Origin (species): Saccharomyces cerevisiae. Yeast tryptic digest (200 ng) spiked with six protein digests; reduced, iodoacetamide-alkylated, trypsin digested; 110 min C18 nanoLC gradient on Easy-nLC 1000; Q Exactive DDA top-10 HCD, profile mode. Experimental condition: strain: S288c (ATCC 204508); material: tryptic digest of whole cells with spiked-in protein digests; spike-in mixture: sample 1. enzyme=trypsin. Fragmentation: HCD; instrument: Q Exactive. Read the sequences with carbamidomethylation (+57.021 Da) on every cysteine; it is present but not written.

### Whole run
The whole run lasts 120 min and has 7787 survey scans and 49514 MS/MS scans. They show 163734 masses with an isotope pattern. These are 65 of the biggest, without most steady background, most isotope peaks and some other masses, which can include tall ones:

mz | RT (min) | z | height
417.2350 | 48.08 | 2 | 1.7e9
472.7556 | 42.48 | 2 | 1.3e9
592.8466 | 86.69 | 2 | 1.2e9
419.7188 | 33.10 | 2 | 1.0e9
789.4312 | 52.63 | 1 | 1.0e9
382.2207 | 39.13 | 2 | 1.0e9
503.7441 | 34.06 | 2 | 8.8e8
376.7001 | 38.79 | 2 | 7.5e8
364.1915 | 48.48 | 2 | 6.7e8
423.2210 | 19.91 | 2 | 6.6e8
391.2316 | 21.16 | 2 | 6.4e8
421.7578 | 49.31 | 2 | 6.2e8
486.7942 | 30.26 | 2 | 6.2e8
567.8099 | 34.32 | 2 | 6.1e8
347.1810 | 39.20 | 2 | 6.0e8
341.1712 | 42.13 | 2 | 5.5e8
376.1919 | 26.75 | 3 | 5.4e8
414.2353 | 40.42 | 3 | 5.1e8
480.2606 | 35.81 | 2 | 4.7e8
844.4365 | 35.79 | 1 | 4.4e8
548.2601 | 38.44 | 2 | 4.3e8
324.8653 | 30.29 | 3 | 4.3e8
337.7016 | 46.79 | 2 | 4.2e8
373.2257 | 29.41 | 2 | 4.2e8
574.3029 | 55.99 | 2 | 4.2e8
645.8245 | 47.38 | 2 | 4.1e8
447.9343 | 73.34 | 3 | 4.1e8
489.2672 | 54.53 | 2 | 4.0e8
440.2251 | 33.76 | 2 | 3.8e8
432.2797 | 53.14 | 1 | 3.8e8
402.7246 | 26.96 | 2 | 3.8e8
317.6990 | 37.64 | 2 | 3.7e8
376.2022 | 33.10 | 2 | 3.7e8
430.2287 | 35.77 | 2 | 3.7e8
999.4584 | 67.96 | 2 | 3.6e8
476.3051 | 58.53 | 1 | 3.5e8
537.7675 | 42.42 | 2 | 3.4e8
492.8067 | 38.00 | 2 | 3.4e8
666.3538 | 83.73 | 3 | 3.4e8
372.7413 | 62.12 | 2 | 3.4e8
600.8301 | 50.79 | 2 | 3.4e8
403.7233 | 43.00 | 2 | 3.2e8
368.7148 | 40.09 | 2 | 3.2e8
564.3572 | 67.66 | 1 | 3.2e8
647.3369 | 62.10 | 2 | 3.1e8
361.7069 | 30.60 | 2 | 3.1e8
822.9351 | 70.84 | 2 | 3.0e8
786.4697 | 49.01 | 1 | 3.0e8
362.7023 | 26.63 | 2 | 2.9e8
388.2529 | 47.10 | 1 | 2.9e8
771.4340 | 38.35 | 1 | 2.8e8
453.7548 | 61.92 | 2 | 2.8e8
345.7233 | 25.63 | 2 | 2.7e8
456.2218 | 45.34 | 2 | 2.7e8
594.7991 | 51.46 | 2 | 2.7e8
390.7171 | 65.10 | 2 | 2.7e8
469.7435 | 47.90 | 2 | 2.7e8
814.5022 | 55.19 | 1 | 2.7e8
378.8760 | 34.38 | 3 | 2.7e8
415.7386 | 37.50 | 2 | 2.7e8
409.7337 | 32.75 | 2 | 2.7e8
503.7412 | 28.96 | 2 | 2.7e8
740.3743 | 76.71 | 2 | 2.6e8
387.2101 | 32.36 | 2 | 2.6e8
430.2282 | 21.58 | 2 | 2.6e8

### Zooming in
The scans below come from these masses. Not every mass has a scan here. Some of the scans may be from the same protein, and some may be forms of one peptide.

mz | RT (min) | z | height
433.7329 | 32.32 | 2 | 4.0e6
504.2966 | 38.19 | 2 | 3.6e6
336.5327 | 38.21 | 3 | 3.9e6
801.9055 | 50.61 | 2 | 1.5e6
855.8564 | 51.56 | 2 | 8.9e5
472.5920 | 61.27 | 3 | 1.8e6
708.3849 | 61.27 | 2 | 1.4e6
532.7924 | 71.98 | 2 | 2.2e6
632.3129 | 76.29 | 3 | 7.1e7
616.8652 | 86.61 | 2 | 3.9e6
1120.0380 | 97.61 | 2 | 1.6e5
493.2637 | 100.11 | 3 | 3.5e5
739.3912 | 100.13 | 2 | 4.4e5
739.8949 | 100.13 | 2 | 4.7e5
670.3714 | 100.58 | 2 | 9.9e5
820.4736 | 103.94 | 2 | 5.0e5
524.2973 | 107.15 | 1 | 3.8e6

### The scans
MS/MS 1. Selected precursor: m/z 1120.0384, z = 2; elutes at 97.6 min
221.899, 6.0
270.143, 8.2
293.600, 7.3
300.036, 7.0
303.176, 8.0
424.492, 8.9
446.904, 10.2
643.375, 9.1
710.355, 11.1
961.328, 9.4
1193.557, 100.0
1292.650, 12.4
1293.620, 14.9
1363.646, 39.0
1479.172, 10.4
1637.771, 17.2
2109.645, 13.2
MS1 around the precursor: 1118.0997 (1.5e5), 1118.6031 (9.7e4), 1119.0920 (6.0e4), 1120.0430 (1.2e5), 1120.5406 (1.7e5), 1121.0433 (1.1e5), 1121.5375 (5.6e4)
Assignment: SSITDVCLAVPVWYSEEQR
Estimated confidence: 60%
Alternatives: none in contention
Source protein: Heat shock protein homolog SSE2 (SSE2, P32590), if the peptide is right
Ions assigned:
303.176: y2+
1193.557: y9+
1292.650: y10+
1363.646: y11+
270.143: b3-H2O+

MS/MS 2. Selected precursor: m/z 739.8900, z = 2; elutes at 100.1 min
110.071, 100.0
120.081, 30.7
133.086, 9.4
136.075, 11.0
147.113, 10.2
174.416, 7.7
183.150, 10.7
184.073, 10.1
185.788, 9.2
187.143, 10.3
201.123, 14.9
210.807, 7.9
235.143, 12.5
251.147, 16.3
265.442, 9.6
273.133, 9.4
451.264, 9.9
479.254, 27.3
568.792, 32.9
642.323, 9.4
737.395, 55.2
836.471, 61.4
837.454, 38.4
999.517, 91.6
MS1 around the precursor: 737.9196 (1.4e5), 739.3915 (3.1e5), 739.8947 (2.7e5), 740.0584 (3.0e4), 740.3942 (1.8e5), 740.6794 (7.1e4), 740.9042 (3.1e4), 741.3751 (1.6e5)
Assignment: DLLHYVSSVAFAR as its M+1 isotope
Estimated confidence: 85%
Alternatives: none in contention
Source protein: Xylulose kinase (XKS1, P42826)
Ions assigned:
737.395: y7+
836.471: y8+
999.517: y9+
568.792: y10++
479.254: b4+
642.323: b5+
201.123: a2+
451.264: a4+
251.147: internal-LH
110.071: imm(H)
120.081: imm(F)
136.075: imm(Y)

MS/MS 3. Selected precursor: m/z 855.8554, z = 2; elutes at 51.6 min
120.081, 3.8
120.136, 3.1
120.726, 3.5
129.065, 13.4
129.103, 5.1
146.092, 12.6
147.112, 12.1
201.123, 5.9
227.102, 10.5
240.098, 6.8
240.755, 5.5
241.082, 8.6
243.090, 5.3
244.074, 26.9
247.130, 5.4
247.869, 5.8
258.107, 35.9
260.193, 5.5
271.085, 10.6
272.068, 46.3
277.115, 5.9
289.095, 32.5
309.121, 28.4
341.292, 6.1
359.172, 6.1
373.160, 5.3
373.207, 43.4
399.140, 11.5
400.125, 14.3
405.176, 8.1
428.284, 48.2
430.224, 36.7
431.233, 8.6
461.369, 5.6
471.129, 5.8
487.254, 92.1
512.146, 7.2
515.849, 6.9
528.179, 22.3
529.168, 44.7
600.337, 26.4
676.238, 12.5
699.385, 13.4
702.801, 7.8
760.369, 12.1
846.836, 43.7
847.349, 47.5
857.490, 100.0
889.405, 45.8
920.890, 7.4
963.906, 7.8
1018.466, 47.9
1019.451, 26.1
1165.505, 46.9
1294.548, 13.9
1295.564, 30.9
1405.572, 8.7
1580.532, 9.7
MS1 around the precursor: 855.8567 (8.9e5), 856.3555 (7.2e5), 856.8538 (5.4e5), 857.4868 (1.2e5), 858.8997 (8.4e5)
Assignment: QCQEFEECIGGPEK
Estimated confidence: 99%
Alternatives: none in contention
Source protein: Xylulose kinase (XKS1, P42826)
Ions assigned:
147.112: y1+
373.207: y3+
430.224: y4+
487.254: y5+
600.337: y6+
760.369: y7+
889.405: y8+
1018.466: y9+
1165.505: y10+
1294.548: y11+
289.095: b2+
129.103: y1-H2O+
1405.572: y12-NH3+
702.801: y12-H2O++
271.085: b2-H2O+
272.068: b2-NH3+
399.140: b3-H2O+
400.125: b3-NH3+
528.179: b4-H2O+
529.168: b4-NH3+
676.238: b5-NH3+
847.349: prec-NH3++
227.102: internal-PE
240.098: internal-QE-H2O
258.107: internal-QE
277.115: internal-EF
405.176: internal-QEF
120.081: imm(F)

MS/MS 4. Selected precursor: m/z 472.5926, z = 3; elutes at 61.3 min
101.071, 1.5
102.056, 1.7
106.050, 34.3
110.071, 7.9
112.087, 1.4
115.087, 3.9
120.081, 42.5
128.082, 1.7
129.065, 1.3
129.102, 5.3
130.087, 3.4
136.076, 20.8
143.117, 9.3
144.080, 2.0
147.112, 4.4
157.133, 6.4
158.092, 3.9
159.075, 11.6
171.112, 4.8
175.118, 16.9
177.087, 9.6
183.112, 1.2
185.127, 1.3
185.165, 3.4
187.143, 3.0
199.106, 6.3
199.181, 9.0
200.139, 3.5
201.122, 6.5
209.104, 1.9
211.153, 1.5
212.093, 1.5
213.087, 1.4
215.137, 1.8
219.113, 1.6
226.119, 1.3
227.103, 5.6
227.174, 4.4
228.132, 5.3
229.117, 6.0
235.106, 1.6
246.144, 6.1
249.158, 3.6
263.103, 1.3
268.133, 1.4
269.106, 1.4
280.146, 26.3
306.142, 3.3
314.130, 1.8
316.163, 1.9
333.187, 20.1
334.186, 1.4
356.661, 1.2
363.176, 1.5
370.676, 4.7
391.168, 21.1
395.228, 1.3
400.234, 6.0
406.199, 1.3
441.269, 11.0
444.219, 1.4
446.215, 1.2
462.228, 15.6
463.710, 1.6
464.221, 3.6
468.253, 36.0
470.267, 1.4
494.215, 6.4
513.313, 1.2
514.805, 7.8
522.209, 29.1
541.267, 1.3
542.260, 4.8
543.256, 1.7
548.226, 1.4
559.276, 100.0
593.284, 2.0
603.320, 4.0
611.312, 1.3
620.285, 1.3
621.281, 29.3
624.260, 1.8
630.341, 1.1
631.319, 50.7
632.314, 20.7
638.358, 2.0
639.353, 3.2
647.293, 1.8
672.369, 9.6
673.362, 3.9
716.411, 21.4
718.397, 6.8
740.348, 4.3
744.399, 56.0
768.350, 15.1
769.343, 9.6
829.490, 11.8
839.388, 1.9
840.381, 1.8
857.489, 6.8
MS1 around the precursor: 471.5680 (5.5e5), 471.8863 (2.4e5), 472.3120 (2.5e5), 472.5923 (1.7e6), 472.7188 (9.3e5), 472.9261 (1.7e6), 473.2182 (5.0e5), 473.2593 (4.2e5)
Assignment: RVPDYLLPESAR
Estimated confidence: 99%
Alternatives: none in contention
Source protein: ATP-dependent RNA helicase DBP9 (DBP9, Q06218)
Ions assigned:
175.118: y1+
333.187: y3+
462.228: y4+
559.276: y5+
280.146: y5++
672.369: y6+
630.341: y11++
468.253: b4+
631.319: b5+
316.163: b5++
744.399: b6+
857.489: b7+
158.092: y1-NH3+
444.219: y4-H2O+
541.267: y5-H2O+
542.260: y5-NH3+
120.081: b2-NH3++
226.119: b4-NH3++
603.320: a5+
716.411: a6+
829.490: a7+
159.075: internal-SA
199.106: internal-PE-CO
199.181: internal-LL-CO
213.087: internal-PD
227.103: internal-PE
227.174: internal-LL
102.056: imm(E)
112.087: imm(R-NH3)
136.076: imm(Y)

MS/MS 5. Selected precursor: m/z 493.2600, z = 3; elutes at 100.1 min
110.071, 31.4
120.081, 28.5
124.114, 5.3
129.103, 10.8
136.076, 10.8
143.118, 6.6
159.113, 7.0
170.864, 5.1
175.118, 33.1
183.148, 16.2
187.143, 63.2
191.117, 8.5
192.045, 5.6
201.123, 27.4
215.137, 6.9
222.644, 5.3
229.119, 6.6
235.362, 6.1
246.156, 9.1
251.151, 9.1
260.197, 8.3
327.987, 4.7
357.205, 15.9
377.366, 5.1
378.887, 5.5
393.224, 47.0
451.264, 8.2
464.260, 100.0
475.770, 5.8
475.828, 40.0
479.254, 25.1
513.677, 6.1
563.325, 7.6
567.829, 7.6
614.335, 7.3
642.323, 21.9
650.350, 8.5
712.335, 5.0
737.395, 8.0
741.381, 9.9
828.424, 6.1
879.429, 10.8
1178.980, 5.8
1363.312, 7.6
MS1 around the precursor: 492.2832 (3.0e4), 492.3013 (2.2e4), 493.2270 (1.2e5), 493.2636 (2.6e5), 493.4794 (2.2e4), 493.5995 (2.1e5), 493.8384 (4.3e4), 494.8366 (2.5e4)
Assignment: DLLHYVSSVAFAR
Estimated confidence: 90%
Alternatives: none in contention
Source protein: Xylulose kinase (XKS1, P42826)
Ions assigned:
175.118: y1+
246.156: y2+
393.224: y3+
464.260: y4+
563.325: y5+
650.350: y6+
737.395: y7+
229.119: b2+
479.254: b4+
642.323: b5+
741.381: b6+
828.424: b7+
201.123: a2+
451.264: a4+
251.151: internal-LH
110.071: imm(H)
120.081: imm(F)
136.076: imm(Y)

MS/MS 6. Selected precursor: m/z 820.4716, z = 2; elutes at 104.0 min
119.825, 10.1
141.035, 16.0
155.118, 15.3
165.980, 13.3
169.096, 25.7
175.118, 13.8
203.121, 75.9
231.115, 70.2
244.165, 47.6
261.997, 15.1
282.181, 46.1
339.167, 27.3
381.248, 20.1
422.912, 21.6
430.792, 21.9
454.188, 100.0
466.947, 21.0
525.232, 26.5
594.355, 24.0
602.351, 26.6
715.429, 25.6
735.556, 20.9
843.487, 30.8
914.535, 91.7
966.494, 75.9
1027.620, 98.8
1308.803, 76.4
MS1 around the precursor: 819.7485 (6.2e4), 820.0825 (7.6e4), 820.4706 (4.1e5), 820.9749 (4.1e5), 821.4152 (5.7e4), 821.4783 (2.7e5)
Assignment: VMTPALLAQLSTGLPK
Estimated confidence: 99%
Alternatives: none in contention
Source protein: Restriction of telomere capping protein 5 (RTC5, Q12108)
Ions assigned:
244.165: y2+
602.351: y6+
715.429: y7+
843.487: y8+
914.535: y9+
1027.620: y10+
1308.803: y13+
231.115: b2+
203.121: a2+
169.096: internal-PA
282.181: internal-PAL

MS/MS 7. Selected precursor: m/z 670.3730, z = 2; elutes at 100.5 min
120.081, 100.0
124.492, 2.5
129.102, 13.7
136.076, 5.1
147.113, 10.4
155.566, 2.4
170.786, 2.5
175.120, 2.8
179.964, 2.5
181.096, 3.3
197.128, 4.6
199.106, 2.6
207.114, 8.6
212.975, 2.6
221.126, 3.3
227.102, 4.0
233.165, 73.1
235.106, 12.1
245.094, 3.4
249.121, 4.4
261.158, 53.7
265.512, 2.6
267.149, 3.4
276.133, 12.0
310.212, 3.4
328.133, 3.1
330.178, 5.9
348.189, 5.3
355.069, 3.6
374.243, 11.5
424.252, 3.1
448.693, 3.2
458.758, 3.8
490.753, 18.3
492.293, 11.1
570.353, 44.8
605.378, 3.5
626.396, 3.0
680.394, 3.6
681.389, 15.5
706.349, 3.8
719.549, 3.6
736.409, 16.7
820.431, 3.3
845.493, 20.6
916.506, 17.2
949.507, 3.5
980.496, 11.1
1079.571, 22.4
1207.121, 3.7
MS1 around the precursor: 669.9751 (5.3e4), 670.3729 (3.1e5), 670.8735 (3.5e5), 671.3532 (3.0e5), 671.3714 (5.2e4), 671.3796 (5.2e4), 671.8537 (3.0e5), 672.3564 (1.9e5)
Assignment: LFSFFQPVLNK
Estimated confidence: 99%
Alternatives: none in contention
Source protein: Polyamine oxidase FMS1 (FMS1, P50264)
Ions assigned:
147.113: y1+
374.243: y3+
570.353: y5+
845.493: y7+
261.158: b2+
348.189: b3+
1079.571: b9+
129.102: y1-H2O+
681.389: y6-NH3+
330.178: b3-H2O+
233.165: a2+
197.128: internal-PV
207.114: internal-FS-CO
235.106: internal-FS
276.133: internal-FQ
310.212: internal-PVL
424.252: internal-PVLN
120.081: imm(F)

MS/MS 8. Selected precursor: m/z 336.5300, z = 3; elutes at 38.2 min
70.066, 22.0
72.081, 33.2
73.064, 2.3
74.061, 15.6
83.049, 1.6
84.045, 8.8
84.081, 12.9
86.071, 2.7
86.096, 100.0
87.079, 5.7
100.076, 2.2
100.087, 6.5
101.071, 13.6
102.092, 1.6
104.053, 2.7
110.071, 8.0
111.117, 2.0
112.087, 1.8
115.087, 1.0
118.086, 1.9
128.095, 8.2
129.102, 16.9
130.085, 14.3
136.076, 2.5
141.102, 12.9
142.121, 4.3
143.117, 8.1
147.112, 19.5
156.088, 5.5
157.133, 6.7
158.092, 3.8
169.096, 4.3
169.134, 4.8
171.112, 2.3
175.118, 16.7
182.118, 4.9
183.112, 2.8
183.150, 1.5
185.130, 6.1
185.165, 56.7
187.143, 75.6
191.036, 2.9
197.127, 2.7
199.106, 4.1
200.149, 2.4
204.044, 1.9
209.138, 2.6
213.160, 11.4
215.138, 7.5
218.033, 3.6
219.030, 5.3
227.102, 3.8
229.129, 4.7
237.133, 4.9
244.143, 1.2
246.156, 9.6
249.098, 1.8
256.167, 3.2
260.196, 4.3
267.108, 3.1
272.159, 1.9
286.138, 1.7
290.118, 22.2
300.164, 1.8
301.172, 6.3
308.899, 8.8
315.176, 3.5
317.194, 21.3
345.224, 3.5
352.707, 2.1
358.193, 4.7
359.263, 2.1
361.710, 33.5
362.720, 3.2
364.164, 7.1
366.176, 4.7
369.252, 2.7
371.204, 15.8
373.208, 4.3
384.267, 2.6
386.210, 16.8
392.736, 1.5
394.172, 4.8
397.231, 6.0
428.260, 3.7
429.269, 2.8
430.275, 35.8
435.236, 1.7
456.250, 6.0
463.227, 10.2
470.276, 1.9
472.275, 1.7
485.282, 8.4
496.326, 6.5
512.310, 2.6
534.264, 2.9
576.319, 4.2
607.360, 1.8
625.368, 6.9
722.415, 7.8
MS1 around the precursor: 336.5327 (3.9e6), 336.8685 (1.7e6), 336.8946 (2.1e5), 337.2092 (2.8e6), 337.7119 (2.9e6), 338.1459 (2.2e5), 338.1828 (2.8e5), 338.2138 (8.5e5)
Assignment: TIAPEHVIK
Estimated confidence: 90%
Alternatives: none in contention
Source protein: Negative cofactor 2 complex subunit beta (NCB2, Q92317)
Ions assigned:
147.112: y1+
74.061: y1++
260.196: y2+
359.263: y3+
496.326: y4+
625.368: y5+
722.415: y6+
361.710: y6++
397.231: y7++
215.138: b2+
129.102: y1-H2O+
130.085: y1-NH3+
607.360: y5-H2O+
352.707: y6-H2O++
197.127: b2-H2O+
187.143: a2+
141.102: internal-AP-CO
157.133: internal-IA-CO
169.096: internal-AP
185.130: internal-IA
185.165: internal-VI-CO
199.106: internal-PE-CO
209.138: internal-HV-CO
213.160: internal-VI
227.102: internal-PE
237.133: internal-HV
249.098: internal-EH-H2O
267.108: internal-EH
366.176: internal-EHV
463.227: internal-PEHV
70.066: imm(P)
72.081: imm(V)
84.045: imm(E-H2O)
84.081: imm(K-NH3)
86.096: imm(L/I)
110.071: imm(H)

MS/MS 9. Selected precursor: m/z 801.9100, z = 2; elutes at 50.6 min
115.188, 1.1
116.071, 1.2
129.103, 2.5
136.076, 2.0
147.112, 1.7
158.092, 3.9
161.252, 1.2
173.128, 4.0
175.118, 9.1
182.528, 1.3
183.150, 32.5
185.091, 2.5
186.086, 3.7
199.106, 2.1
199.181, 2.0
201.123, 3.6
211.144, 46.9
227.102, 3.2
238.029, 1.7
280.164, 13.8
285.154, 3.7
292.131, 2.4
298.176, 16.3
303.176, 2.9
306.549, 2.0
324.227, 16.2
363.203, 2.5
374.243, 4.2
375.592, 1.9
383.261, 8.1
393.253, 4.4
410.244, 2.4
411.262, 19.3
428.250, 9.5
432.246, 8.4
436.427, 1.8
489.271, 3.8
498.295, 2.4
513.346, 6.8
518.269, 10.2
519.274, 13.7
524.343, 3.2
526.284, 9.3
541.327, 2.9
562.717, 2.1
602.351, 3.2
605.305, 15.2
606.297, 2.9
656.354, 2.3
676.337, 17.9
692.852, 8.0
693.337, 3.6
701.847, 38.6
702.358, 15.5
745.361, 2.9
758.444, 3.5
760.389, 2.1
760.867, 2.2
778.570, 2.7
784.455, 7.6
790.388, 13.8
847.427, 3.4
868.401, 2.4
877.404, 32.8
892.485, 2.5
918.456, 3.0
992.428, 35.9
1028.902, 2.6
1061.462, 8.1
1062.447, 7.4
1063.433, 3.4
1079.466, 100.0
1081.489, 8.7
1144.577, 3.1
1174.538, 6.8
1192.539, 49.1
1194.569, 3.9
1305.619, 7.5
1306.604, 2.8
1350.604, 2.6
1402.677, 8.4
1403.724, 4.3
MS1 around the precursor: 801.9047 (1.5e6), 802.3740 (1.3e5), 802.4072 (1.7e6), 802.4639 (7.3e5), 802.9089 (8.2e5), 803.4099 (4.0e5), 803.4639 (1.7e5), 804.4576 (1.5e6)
Assignment: ISPLLSDSNASSQQR
Estimated confidence: 90%
Alternatives: none in contention
Source protein: Xylulose kinase (XKS1, P42826)
Ions assigned:
175.118: y1+
303.176: y2+
518.269: y4+
605.305: y5+
676.337: y6+
790.388: y7+
877.404: y8+
992.428: y9+
1079.466: y10+
1192.539: y11+
1305.619: y12+
1402.677: y13+
701.847: y13++
745.361: y14++
201.123: b2+
298.176: b3+
411.262: b4+
524.343: b5+
158.092: y1-NH3+
1061.462: y10-H2O+
1062.447: y10-NH3+
1174.538: y11-H2O+
692.852: y13-H2O++
693.337: y13-NH3++
280.164: b3-H2O+
393.253: b4-H2O+
173.128: a2+
383.261: a4+
183.150: internal-PL-CO
185.091: internal-SP
186.086: internal-NA
211.144: internal-PL
324.227: internal-PLL
526.284: internal-PLLSD

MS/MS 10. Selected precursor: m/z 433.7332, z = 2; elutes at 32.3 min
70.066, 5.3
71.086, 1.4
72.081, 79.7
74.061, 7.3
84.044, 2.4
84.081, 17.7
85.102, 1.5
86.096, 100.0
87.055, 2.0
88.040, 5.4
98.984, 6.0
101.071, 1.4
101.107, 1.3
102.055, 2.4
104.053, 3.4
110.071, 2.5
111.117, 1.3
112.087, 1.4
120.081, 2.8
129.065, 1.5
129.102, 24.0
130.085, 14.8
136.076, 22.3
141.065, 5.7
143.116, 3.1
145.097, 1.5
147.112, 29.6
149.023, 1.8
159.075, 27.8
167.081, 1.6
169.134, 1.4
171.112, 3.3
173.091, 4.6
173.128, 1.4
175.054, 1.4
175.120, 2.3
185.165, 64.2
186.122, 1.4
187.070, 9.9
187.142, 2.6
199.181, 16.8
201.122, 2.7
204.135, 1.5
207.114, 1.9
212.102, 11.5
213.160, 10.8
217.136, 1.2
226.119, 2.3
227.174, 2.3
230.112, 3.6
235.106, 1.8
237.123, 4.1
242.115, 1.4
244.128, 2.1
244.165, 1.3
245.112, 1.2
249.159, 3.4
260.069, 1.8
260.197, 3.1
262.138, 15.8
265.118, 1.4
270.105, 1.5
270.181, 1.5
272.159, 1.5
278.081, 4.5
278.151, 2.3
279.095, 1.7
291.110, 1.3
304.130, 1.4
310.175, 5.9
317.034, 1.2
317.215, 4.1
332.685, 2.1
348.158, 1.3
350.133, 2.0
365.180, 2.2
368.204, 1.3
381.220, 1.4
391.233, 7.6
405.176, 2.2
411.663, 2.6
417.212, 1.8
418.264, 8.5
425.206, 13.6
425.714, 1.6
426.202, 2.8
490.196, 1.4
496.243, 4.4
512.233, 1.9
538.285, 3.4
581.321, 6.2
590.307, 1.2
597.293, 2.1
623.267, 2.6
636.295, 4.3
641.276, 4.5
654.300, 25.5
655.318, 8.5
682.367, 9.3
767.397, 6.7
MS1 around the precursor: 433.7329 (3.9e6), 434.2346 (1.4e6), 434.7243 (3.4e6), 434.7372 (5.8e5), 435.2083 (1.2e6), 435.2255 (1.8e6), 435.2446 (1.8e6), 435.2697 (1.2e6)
Assignment: VLGTAYDK
Estimated confidence: 99%
Alternatives: none in contention
Source protein: Heat shock protein homolog SSE2 (SSE2, P32590)
Ions assigned:
147.112: y1+
262.138: y2+
425.206: y3+
496.243: y4+
597.293: y5+
654.300: y6+
767.397: y7+
213.160: b2+
270.181: b3+
129.102: y1-H2O+
130.085: y1-NH3+
244.128: y2-H2O+
245.112: y2-NH3+
636.295: y6-H2O+
185.165: a2+
141.065: internal-GT-H2O
143.116: internal-LG-CO
145.097: internal-TA-CO
159.075: internal-GT
171.112: internal-LG
173.091: internal-TA
207.114: internal-AY-CO
212.102: internal-GTA-H2O
230.112: internal-GTA
235.106: internal-AY
272.159: internal-LGT
350.133: internal-AYD
72.081: imm(V)
74.061: imm(T)
84.081: imm(K-NH3)
86.096: imm(L/I)
88.040: imm(D)
101.107: imm(K)
136.076: imm(Y)

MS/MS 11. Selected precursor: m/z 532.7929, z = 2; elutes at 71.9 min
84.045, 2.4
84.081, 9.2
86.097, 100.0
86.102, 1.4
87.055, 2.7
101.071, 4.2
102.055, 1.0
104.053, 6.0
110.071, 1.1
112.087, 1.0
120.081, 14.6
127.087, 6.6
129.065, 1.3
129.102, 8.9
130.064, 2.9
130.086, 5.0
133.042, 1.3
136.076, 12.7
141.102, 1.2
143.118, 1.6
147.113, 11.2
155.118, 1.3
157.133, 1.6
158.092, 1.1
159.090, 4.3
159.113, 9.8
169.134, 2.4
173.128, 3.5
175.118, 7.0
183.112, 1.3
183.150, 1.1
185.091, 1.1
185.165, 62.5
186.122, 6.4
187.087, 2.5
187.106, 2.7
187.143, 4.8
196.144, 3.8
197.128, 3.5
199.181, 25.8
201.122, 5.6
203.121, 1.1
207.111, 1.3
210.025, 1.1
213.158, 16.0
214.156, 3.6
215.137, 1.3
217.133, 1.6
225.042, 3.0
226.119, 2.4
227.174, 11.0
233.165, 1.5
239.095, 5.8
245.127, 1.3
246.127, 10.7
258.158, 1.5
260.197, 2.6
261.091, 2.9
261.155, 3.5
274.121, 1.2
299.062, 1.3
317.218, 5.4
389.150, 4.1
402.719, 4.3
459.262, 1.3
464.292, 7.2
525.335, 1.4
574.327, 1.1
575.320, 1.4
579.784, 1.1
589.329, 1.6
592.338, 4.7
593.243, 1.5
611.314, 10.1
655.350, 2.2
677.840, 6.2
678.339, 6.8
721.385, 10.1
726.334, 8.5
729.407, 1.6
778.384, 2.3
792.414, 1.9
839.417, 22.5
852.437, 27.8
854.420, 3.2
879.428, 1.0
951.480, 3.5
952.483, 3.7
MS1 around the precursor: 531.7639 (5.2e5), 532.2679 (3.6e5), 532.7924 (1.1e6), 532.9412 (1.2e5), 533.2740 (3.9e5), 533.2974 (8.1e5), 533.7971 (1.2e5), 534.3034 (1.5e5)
Assignment: LVMEQFGIK
Estimated confidence: 99%
Alternatives: none in contention
Source protein: ATP-dependent RNA helicase DBP9 (DBP9, Q06218)
Ions assigned:
147.113: y1+
260.197: y2+
317.218: y3+
464.292: y4+
592.338: y5+
721.385: y6+
852.437: y7+
951.480: y8+
213.158: b2+
129.102: y1-H2O+
130.086: y1-NH3+
575.320: y5-NH3+
185.165: a2+
261.091: internal-ME
389.150: internal-MEQ
84.045: imm(E-H2O)
84.081: imm(K-NH3)
86.097: imm(L/I)
101.071: imm(Q)
102.055: imm(E)
104.053: imm(M)
120.081: imm(F)
952.483: y8+ 13C

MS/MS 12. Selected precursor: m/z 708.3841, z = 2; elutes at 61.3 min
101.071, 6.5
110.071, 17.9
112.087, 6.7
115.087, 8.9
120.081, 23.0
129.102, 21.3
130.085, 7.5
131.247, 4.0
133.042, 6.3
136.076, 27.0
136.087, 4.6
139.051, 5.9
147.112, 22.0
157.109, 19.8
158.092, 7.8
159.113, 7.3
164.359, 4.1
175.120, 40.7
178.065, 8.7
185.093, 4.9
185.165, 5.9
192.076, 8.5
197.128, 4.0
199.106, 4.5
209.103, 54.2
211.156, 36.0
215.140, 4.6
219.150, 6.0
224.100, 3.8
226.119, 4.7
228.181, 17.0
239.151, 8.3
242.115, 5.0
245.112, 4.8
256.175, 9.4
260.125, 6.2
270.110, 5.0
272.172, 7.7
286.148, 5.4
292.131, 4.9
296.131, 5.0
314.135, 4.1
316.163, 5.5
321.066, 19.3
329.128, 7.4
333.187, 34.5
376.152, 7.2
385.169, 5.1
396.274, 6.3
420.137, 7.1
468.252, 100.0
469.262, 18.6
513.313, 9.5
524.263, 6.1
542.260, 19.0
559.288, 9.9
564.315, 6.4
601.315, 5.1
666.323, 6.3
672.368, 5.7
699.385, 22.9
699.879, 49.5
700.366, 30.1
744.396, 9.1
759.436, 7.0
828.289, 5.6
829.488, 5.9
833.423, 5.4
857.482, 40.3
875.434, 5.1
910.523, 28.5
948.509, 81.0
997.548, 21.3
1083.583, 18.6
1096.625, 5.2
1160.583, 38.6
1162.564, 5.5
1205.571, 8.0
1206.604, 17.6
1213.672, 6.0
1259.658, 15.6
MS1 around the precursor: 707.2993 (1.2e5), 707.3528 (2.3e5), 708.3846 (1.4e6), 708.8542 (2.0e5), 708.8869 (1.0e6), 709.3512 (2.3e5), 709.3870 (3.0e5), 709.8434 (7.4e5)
Same neutral mass as scan 4, at another charge and at about the same time. The peaks in common include that scan's b4+, b6+, b7+, y1+, y3+, y5+ and y6+.
Assignment: RVPDYLLPESAR
Estimated confidence: 99%
Alternatives: none in contention
Source protein: ATP-dependent RNA helicase DBP9 (DBP9, Q06218)
Ions assigned:
175.120: y1+
333.187: y3+
559.288: y5+
672.368: y6+
948.509: y8+
1160.583: y10+
1259.658: y11+
256.175: b2+
468.252: b4+
744.396: b6+
857.482: b7+
1083.583: b9+
157.109: y1-H2O+
158.092: y1-NH3+
316.163: y3-NH3+
542.260: y5-NH3+
239.151: b2-NH3+
469.262: b8-NH3++
228.181: a2+
829.488: a7+
699.385: prec-H2O++
699.879: prec-NH3++
197.128: internal-VP
314.135: internal-PES
385.169: internal-PESA
112.087: imm(R-NH3)
136.076: imm(Y)

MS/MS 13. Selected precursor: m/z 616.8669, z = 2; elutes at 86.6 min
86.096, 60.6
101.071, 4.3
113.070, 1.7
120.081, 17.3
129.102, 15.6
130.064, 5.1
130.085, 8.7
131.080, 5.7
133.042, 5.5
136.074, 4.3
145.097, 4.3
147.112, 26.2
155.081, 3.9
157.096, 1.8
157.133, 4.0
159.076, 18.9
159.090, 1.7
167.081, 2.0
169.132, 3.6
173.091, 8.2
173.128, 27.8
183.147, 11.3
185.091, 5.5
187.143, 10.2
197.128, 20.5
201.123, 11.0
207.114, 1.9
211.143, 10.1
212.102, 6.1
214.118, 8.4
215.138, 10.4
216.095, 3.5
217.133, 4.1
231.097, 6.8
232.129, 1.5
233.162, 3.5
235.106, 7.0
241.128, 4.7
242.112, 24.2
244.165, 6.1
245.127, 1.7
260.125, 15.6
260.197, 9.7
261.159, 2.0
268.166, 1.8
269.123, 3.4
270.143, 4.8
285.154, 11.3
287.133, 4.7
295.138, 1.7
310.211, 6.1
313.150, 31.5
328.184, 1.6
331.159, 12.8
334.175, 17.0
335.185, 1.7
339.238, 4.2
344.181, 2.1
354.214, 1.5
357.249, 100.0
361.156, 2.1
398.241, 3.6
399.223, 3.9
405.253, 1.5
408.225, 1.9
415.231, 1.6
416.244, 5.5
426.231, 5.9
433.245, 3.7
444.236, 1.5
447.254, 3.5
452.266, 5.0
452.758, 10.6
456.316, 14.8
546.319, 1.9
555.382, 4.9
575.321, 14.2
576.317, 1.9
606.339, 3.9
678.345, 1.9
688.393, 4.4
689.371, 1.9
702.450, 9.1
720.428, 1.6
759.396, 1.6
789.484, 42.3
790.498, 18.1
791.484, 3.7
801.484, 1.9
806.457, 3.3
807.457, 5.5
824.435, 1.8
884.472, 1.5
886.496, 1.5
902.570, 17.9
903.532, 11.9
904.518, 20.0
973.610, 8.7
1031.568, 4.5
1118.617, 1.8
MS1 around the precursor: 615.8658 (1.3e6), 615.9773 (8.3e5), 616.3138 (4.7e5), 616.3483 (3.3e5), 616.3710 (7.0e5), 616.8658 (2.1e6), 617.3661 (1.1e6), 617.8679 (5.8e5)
Assignment: TGTAISFVVPLK
Estimated confidence: 99%
Alternatives: none in contention
Source protein: ATP-dependent RNA helicase DBP9 (DBP9, Q06218)
Ions assigned:
147.112: y1+
260.197: y2+
357.249: y3+
456.316: y4+
555.382: y5+
702.450: y6+
789.484: y7+
902.570: y8+
973.610: y9+
159.076: b2+
260.125: b3+
331.159: b4+
678.345: b7+
129.102: y1-H2O+
130.085: y1-NH3+
339.238: y3-H2O+
242.112: b3-H2O+
313.150: b4-H2O+
426.231: b5-H2O+
759.396: b8-H2O+
131.080: a2+
232.129: a3+
145.097: internal-TA-CO
155.081: internal-TA-H2O
169.132: internal-VP-CO
173.091: internal-TA
173.128: internal-IS-CO
183.147: internal-PL-CO
197.128: internal-VP
201.123: internal-IS
207.114: internal-SF-CO
211.143: internal-PL
235.106: internal-SF
310.211: internal-VPL
334.175: internal-SFV
433.245: internal-SFVV
86.096: imm(L/I)
120.081: imm(F)

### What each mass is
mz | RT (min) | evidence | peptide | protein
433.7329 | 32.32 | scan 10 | VLGTAYDK | SSE2
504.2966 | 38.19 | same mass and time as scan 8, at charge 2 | TIAPEHVIK | NCB2
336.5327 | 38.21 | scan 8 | TIAPEHVIK | NCB2
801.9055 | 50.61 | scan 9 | ISPLLSDSNASSQQR | XKS1
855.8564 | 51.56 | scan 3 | QCQEFEECIGGPEK | XKS1
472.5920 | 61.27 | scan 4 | RVPDYLLPESAR | DBP9
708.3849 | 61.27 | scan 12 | RVPDYLLPESAR | DBP9
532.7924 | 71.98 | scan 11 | LVMEQFGIK | DBP9
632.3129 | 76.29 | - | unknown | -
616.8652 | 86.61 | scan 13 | TGTAISFVVPLK | DBP9
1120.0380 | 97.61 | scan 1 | SSITDVCLAVPVWYSEEQR (uncertain) | SSE2, if the peptide is right
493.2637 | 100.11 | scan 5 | DLLHYVSSVAFAR | XKS1
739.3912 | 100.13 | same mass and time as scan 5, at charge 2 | DLLHYVSSVAFAR | XKS1
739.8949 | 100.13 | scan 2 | DLLHYVSSVAFAR as its M+1 isotope | XKS1
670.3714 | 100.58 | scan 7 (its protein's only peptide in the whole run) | LFSFFQPVLNK | FMS1 (rests on one peptide)
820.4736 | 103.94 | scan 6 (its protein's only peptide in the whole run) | VMTPALLAQLSTGLPK | RTC5 (rests on one peptide)
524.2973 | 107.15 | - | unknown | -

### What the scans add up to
- Scans 2, 3, 5 and 9: 3 peptides of Xylulose kinase (XKS1, P42826). These scans cover residues 133-145, 159-172 and 459-473 of its 600 residues.
- Scans 4, 11, 12 and 13: 3 peptides of ATP-dependent RNA helicase DBP9 (DBP9, Q06218). These scans cover residues 291-299, 420-431 and 543-554 of its 594 residues.